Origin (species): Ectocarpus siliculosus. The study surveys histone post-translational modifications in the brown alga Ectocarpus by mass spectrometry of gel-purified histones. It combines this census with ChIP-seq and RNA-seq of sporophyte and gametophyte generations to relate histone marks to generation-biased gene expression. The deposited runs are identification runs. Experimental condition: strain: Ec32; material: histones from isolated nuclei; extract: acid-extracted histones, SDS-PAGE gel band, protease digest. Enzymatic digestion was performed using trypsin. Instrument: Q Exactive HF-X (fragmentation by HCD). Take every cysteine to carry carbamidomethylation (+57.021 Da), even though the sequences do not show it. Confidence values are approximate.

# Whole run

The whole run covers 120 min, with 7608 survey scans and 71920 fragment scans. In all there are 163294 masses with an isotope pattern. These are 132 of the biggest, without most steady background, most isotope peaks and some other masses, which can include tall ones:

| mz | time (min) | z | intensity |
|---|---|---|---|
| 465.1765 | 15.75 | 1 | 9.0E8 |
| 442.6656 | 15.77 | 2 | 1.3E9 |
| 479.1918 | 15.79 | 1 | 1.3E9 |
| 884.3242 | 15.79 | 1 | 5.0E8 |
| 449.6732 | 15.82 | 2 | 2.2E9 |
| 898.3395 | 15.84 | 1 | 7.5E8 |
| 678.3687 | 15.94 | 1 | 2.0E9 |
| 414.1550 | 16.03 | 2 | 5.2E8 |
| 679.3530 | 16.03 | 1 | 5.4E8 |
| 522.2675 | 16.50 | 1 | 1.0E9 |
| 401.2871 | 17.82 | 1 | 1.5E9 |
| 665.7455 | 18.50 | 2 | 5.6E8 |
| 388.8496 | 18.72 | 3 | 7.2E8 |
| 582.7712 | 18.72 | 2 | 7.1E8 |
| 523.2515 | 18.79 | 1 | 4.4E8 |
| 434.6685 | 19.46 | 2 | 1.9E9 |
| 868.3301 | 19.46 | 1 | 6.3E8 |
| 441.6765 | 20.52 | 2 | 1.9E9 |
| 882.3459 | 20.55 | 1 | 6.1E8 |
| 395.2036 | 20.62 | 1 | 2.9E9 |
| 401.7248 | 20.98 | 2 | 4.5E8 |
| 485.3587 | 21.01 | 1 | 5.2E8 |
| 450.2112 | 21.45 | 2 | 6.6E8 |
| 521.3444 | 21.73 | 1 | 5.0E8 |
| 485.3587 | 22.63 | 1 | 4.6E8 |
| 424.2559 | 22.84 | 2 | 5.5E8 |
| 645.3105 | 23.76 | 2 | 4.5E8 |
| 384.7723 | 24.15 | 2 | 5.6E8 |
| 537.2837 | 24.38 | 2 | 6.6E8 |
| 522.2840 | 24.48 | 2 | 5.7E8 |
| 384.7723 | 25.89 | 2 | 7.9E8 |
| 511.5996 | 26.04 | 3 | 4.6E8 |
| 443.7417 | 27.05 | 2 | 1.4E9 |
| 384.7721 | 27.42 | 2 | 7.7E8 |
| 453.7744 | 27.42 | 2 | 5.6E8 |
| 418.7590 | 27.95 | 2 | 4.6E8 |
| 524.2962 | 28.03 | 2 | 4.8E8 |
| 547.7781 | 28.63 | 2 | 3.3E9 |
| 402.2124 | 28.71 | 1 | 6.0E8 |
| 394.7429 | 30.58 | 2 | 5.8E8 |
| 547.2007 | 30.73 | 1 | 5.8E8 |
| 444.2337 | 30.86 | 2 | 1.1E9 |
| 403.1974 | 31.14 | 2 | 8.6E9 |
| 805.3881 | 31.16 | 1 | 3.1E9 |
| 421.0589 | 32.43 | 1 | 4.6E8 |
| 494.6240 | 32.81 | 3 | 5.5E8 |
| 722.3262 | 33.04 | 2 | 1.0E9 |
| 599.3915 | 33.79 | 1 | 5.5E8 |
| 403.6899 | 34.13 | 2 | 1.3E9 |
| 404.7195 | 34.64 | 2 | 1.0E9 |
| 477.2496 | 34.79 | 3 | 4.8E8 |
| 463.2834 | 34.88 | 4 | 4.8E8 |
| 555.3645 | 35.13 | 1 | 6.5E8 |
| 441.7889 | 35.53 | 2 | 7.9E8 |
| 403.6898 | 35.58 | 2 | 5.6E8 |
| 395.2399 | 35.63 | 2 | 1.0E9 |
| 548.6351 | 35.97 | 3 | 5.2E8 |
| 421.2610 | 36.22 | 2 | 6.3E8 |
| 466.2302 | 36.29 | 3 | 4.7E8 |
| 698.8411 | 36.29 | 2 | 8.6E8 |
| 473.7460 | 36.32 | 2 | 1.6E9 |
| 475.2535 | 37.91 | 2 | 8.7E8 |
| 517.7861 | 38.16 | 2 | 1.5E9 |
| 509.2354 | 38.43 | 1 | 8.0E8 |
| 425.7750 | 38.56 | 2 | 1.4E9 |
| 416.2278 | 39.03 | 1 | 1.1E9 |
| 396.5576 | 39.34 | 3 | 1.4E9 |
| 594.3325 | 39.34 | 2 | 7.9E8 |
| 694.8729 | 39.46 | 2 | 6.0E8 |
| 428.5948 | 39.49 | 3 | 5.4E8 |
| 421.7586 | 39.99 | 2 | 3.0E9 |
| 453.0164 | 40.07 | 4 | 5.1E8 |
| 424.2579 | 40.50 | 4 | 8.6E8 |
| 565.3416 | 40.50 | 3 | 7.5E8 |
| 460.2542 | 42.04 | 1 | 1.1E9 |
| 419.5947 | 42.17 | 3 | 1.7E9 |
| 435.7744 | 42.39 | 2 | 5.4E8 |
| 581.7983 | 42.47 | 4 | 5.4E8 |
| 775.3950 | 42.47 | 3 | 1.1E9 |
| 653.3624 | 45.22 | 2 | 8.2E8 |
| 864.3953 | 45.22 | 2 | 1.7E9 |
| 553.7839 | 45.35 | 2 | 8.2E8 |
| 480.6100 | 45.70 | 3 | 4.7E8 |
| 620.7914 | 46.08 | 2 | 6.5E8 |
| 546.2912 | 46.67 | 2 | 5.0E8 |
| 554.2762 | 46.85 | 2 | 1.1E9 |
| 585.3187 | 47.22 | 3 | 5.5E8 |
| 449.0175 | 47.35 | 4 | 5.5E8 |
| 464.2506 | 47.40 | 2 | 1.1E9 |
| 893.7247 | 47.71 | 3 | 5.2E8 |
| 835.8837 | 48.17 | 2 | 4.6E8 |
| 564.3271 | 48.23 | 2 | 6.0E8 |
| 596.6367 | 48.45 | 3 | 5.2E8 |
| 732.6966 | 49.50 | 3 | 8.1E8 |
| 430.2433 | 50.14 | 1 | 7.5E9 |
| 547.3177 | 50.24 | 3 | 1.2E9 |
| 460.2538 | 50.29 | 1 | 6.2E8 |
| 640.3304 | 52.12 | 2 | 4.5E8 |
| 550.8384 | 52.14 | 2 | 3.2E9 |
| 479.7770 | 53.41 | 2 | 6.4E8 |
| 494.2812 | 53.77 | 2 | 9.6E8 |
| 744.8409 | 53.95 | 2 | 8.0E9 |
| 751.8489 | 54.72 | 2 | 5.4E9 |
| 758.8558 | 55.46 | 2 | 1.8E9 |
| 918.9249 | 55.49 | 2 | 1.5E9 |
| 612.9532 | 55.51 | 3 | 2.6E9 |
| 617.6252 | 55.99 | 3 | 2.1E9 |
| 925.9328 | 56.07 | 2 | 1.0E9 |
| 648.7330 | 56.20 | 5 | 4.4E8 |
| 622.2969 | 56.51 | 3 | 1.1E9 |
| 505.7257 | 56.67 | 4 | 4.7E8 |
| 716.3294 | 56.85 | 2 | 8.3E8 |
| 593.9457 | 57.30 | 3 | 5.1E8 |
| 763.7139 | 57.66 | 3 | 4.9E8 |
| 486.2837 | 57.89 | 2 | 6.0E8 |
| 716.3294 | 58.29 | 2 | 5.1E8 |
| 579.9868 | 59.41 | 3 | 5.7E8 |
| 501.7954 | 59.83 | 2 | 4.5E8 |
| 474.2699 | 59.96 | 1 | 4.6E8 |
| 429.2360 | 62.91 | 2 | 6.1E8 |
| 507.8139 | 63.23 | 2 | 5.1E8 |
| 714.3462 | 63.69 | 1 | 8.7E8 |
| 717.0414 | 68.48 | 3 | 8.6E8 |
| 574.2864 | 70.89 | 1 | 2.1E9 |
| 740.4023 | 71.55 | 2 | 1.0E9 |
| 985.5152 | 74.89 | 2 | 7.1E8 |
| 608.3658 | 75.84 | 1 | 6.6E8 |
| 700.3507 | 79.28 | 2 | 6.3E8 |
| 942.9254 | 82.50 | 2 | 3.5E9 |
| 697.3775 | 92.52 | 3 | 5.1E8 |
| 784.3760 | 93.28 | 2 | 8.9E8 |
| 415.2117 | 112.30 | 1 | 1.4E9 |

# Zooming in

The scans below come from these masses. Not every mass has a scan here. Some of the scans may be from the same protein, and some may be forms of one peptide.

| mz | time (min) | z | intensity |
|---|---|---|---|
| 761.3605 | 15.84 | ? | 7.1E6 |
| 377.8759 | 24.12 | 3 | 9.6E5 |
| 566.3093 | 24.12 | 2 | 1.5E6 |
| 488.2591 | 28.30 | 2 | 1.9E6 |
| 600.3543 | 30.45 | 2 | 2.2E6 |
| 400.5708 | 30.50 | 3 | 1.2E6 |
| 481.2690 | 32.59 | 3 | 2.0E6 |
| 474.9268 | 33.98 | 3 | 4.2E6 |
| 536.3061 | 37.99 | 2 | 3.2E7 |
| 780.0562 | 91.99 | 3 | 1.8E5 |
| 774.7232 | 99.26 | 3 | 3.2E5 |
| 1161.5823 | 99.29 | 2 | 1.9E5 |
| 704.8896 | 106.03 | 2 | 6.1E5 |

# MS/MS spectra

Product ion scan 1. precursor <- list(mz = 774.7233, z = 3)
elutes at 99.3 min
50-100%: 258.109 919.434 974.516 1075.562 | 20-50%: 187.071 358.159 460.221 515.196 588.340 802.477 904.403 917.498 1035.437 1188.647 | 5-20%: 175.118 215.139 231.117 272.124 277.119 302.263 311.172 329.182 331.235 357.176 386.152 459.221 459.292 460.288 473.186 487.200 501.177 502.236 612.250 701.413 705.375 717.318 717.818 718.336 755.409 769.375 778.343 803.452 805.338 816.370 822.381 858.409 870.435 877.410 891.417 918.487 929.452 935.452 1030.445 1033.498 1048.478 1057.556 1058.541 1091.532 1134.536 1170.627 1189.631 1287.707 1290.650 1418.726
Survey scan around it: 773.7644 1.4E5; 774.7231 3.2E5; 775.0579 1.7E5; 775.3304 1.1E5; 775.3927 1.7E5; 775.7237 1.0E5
Candidate: ADAVFEDGVMVLTGDTIEQAIK [0.99]
Peak identities: b2 187.071 | LT internal 215.139 | VM internal 231.117 | b3 258.109 | DGV internal 272.124 | FE internal 277.119 | a4 329.182 | y3 331.235 | b4 357.176 | y4 459.292 | y5 588.340 | y6 701.413 | y7 802.477 | b8 805.338 | b9 904.403 | y8 917.498 | y9 974.516 | b10 1035.437 | y10-H2O 1057.556 | y10-NH3 1058.541 | y10 1075.562 | y11-H2O 1170.627 | y11 1188.647 | y12 1287.707

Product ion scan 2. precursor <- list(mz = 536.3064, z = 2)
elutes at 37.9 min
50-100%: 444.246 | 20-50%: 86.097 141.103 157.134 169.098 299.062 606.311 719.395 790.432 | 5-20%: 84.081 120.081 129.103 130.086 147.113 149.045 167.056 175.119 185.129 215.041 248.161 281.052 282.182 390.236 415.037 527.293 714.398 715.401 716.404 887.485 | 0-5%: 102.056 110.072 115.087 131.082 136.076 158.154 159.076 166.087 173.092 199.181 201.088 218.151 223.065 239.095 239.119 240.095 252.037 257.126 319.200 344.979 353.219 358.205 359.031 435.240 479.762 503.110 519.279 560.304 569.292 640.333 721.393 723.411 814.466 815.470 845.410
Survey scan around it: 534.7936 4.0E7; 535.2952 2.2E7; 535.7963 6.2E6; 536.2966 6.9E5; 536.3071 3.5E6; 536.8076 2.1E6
Candidate: LAPALSEAATK [0.99]
Peak identities: imm(K-NH3) 84.081 | imm(L/I) 86.097 | imm(E) 102.056 | y1-H2O 129.103 | y1-NH3 130.086 | AP-CO internal 141.103 | y1 147.113 | a2 157.134 | AP internal 169.098 | AT internal 173.092 | b2 185.129 | EA internal 201.088 | y2 248.161 | b3 282.182 | y3 319.200 | b4 353.219 | y4 390.236 | y9-H2O 2+ 435.240 | y9 2+ 444.246 | y10 2+ 479.762 | y5 519.279 | PALSEA internal 569.292 | y6 606.311 | y7 719.395 | y8 790.432 | y9 887.485

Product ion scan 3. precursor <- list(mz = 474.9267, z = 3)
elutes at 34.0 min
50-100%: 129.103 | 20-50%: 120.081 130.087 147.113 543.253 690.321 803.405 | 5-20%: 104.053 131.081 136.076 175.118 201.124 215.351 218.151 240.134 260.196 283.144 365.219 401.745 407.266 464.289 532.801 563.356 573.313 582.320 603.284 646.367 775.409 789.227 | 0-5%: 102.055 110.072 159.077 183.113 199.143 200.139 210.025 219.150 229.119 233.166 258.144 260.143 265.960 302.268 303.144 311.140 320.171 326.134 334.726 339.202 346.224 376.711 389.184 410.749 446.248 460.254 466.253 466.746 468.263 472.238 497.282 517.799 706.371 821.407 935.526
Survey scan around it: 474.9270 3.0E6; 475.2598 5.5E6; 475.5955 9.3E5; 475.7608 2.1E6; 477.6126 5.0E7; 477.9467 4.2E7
Candidate: MKEVDEKVVFAK [0.99]
Peak identities: imm(E) 102.055 | imm(M) 104.053 | imm(F) 120.081 | y1-H2O 129.103 | y1-NH3 130.087 | y1 147.113 | y3 2+ 183.113 | y2-H2O 200.139 | y2-NH3 201.124 | y2 218.151 | b2 260.143 | y3 365.219 | b3 389.184 | y7-H2O 2+ 401.745 | y7 2+ 410.749 | y4 464.289 | y8 2+ 468.263 | KEVD internal 472.238 | y9 2+ 517.799 | y5 563.356 | y10-H2O 2+ 573.313 | y10 2+ 582.320 | b5 603.284 | y11 2+ 646.367 | y8 935.526

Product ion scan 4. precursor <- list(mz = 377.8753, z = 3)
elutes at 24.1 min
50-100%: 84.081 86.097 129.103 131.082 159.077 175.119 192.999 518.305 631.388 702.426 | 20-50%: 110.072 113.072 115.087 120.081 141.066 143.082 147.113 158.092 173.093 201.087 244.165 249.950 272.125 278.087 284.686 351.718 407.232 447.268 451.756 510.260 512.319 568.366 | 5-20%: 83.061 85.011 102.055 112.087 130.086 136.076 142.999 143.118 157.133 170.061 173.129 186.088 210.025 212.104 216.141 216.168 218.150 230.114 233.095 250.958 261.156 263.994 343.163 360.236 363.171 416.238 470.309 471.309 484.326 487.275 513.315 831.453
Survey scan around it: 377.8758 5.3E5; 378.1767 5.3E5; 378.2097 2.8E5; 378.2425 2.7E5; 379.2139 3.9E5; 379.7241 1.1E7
Candidate: ASAAEALASGKR [0.99]
Peak identities: imm(K-NH3) 84.081 | imm(L/I) 86.097 | imm(E) 102.055 | imm(R-NH3) 112.087 | AA-CO internal 115.087 | a2 131.082 | b2-H2O 141.066 | AA internal 143.082 | y1-NH3 158.092 | b2 159.077 | AE-CO internal 173.093 | y1 175.119 | AE internal 201.087 | b3-H2O 212.104 | b3 230.114 | AAE internal 272.125 | AAEA internal 343.163 | y7 2+ 351.718 | y3 360.236 | y8-H2O 2+ 407.232 | y8 2+ 416.238 | y4 447.268 | y9 2+ 451.756 | y10 2+ 487.275 | y5 518.305 | y6 631.388 | y7 702.426

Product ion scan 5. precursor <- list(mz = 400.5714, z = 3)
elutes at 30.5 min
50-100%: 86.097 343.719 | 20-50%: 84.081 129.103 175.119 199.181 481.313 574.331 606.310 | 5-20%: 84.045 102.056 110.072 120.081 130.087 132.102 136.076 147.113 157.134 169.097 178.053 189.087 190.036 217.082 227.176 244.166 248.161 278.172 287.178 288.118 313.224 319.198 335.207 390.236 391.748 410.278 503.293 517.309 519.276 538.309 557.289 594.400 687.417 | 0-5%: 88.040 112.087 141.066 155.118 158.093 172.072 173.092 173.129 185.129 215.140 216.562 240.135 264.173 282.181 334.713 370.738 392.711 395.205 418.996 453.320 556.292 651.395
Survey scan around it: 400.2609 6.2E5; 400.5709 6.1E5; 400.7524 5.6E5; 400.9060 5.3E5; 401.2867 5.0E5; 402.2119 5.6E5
Against scan 2, the neutral mass is about 128.09 Da heavier. Recurring here: scan 2's y1, y2, y3, y4, y5 and y6. Moved by the same mass: scan 2's b2 to 313.224 (b3 here), b3 to 410.278 (b4 here), b4 to 481.313 (b5 here).
Candidate: KLAPALSEAATK [0.99]
Peak identities: imm(E-H2O) 84.045 | imm(K-NH3) 84.081 | imm(L/I) 86.097 | imm(E) 102.056 | y1-H2O 129.103 | y1-NH3 130.087 | y1 147.113 | APA internal 240.135 | y2 248.161 | LAP internal 282.181 | SEA internal 288.118 | b3 313.224 | y3 319.198 | y4 390.236 | b4 410.278 | a5 453.320 | b5 481.313 | y5 519.276 | b6 594.400 | y6 606.310

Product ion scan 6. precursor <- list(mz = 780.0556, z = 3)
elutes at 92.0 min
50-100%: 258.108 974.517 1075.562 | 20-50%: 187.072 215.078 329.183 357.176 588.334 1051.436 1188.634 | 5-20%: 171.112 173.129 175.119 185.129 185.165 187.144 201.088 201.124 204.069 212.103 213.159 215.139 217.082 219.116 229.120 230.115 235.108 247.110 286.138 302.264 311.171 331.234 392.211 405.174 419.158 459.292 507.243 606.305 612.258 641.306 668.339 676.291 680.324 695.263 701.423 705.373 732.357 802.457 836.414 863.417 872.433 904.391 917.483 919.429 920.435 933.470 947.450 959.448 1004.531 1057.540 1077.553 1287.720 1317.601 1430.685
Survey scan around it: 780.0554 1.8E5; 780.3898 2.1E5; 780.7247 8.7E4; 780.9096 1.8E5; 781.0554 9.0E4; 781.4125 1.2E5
Against scan 1, the neutral mass is about 16.00 Da heavier. Shared peaks include that scan's y4, y5, y6, y8, y9, y10, y11 and y12. Shifted by that mass: scan 1's b10 to 1051.436.
Candidate: ADAVFEDGVM[Oxidation]VLTGDTIEQAIK [0.99]
Peak identities: AV internal 171.112 | AI internal 185.129 | VL-CO internal 185.165 | b2 187.072 | LT-CO internal 187.144 | VL internal 213.159 | LT internal 215.139 | DT internal 217.082 | VM[Oxidation]-CO internal 219.116 | a3 230.115 | VM[Oxidation] internal 247.110 | b3 258.108 | DAV internal 286.138 | a4 329.183 | y3 331.234 | b4 357.176 | DGVM[Oxidation] internal 419.158 | y4 459.292 | y5 588.334 | y6 701.423 | y7 802.457 | b9 904.391 | y8 917.483 | y9 974.517 | b10 1051.436 | y10-H2O 1057.540 | y10 1075.562 | y11 1188.634 | y12 1287.720

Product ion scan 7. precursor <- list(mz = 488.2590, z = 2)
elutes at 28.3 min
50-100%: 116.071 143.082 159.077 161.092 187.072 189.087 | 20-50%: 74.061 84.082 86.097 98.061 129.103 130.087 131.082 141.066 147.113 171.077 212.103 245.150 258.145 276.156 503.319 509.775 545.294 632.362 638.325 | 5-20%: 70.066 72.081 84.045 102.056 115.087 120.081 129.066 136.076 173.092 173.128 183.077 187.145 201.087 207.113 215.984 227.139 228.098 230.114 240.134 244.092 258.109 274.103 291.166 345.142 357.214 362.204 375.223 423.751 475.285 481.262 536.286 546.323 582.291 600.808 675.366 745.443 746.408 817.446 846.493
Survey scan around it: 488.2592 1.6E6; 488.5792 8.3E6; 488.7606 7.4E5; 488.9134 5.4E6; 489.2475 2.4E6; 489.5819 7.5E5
Against scan 4, the neutral mass is about 156.10 Da lighter. Shared peaks include scan 4's b2 and b3. Moved by the same mass: scan 4's y4 to 291.166 (y3 here), y5 to 362.204 (y4 here), y6 to 475.285 (y5 here), y7 to 546.323 (y6 here).
Candidate: ASAAEALASGK [0.99]
Peak identities: imm(E-H2O) 84.045 | imm(K-NH3) 84.082 | imm(L/I) 86.097 | imm(E) 102.056 | y1-H2O 129.103 | y1-NH3 130.087 | a2 131.082 | b2-H2O 141.066 | y1 147.113 | b2 159.077 | b3-H2O 212.103 | b3 230.114 | y3 291.166 | y4 362.204 | y5 475.285 | y6 546.323 | y7 675.366 | y8 746.408 | y9 817.446
Looks chimeric with: STGEAGDTIEKVEK, charge 3, m/z 488.58; its peaks: b2 189.087 | y2 276.156 | y3 375.223 | y4 503.319 | y5 632.362 | y6 745.443 | y7 846.493

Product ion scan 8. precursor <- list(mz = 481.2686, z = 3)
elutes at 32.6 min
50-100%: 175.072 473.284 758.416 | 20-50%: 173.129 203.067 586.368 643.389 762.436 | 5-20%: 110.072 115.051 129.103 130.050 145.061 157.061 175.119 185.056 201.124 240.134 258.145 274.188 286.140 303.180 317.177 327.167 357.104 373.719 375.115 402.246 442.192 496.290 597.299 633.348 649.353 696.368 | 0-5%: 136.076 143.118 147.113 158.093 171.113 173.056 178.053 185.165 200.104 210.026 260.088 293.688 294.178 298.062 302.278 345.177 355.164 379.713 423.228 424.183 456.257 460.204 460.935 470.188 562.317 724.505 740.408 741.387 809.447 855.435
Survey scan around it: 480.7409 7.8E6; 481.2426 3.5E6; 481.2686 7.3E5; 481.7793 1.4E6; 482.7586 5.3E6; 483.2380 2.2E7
Candidate: ERPIHIVSTYAR [0.65]
Peak identities: imm(H) 110.072 | imm(Y) 136.076 | y1-NH3 158.093 | y1 175.119 | b4-NH3 2+ 240.134 | b5 2+ 317.177 | b6 2+ 373.719 | b4 496.290 | y5 597.299 | b5 633.348 | y6 696.368 | y7 809.447

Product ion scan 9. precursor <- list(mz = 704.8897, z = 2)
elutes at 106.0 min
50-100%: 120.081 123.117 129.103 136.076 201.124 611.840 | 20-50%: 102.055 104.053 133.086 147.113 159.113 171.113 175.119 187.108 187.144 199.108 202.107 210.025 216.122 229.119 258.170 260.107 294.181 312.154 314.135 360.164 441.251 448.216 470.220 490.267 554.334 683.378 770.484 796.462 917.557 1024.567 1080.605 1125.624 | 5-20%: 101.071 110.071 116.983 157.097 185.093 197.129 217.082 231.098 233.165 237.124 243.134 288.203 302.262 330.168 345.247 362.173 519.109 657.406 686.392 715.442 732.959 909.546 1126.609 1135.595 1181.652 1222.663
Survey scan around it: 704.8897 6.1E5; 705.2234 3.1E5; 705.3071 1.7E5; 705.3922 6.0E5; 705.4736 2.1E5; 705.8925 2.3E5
Candidate: VSPTDLLEIFFK [0.99]
Peak identities: imm(E) 102.055 | imm(F) 120.081 | y1-H2O 129.103 | y1 147.113 | a2 159.113 | b2 187.108 | y2 294.181 | TDL-H2O internal 312.154 | PTD internal 314.135 | TDL internal 330.168 | y3 441.251 | y4 554.334 | y10 2+ 611.840 | y5 683.378 | y6 796.462 | y7 909.546 | y8 1024.567 | y9 1125.624 | y10 1222.663

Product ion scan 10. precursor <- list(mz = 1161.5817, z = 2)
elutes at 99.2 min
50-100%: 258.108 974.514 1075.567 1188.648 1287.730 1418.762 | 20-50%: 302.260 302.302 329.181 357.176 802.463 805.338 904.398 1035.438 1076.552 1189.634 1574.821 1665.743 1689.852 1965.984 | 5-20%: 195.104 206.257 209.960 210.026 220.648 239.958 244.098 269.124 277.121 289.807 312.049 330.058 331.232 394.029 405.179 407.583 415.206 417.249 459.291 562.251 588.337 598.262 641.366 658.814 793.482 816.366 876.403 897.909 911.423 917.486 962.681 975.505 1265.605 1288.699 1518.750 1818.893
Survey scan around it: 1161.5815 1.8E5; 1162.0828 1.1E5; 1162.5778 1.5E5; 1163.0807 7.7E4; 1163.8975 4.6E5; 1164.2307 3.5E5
The same neutral mass as scan 1, in a different charge state and at about the same time. Recurring here: that scan's y4, y5, y7, y8, y9, y10, y11 and y12.
Candidate: ADAVFEDGVMVLTGDTIEQAIK [0.99]
Peak identities: b3 258.108 | a4 329.181 | y3 331.232 | b4 357.176 | y4 459.291 | y5 588.337 | y7 802.463 | b8 805.338 | a9 876.403 | b9 904.398 | y8 917.486 | y9 974.514 | b10 1035.438 | y10 1075.567 | y11 1188.648 | y12 1287.730 | y13 1418.762 | y15 1574.821 | y16 1689.852 | y17 1818.893 | y18 1965.984

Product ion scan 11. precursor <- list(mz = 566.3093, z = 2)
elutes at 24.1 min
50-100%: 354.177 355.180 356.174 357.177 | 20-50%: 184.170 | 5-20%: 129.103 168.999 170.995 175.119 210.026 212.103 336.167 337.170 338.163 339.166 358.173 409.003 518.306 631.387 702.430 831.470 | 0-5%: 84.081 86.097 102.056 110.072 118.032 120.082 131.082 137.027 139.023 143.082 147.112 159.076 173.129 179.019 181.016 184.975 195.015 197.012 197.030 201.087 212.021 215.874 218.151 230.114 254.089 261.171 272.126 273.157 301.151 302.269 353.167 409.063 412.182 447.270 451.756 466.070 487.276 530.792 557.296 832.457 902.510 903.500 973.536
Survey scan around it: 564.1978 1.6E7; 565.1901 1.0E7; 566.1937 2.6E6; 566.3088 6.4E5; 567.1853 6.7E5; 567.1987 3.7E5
The same neutral mass as scan 4, at another charge and at about the same time. Recurring here: that scan's b3, y1, y4, y5, y6, y7, y9 2+ and y10 2+.
Candidate: ASAAEALASGKR [0.90]
Peak identities: imm(K-NH3) 84.081 | imm(L/I) 86.097 | imm(E) 102.056 | a2 131.082 | b2 159.076 | y1 175.119 | b3-H2O 212.103 | b3 230.114 | a4 273.157 | b4 301.151 | b5-H2O 412.182 | y4 447.270 | y9 2+ 451.756 | y10 2+ 487.276 | y5 518.306 | y11 2+ 530.792 | y6 631.387 | y7 702.430 | y8 831.470 | y9 902.510 | y10 973.536

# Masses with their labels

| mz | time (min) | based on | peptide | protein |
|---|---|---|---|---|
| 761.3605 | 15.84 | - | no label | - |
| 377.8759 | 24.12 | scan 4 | ASAAEALASGKR | W2 domain-containing protein (D7FM33) |
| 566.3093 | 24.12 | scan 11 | ASAAEALASGKR | W2 domain-containing protein (D7FM33) |
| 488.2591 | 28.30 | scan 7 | ASAAEALASGK | W2 domain-containing protein (D7FM33) |
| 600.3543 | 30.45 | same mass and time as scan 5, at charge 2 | KLAPALSEAATK | Pdi5 |
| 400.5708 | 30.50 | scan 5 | KLAPALSEAATK | Pdi5 |
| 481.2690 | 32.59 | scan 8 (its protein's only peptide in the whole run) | ERPIHIVSTYAR (uncertain) | CS domain-containing protein (D7FKR8), if the peptide is right (rests on one peptide) |
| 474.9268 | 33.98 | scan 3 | MKEVDEKVVFAK | Pdi5 |
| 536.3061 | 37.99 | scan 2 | LAPALSEAATK | Pdi5 |
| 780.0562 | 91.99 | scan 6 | ADAVFEDGVM[Oxidation]VLTGDTIEQAIK | Pdi5 |
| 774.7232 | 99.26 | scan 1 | ADAVFEDGVMVLTGDTIEQAIK | Pdi5 |
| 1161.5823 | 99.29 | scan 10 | ADAVFEDGVMVLTGDTIEQAIK | Pdi5 |
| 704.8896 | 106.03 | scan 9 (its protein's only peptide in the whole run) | VSPTDLLEIFFK | peptide-methionine (S)-S-oxide reductase (D7FUB3) (rests on one peptide) |

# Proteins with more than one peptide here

- Scans 1, 2, 3, 5, 6 and 10: 4 peptides of protein disulfide-isomerase (Pdi5, D8LG24). These scans cover residues 28-49 and 68-91 of its 294 residues.
- Scans 4, 7 and 11: 2 peptides of W2 domain-containing protein (Esi_0163_0043, D7FM33). These scans cover residues 486-497 of its 639 residues.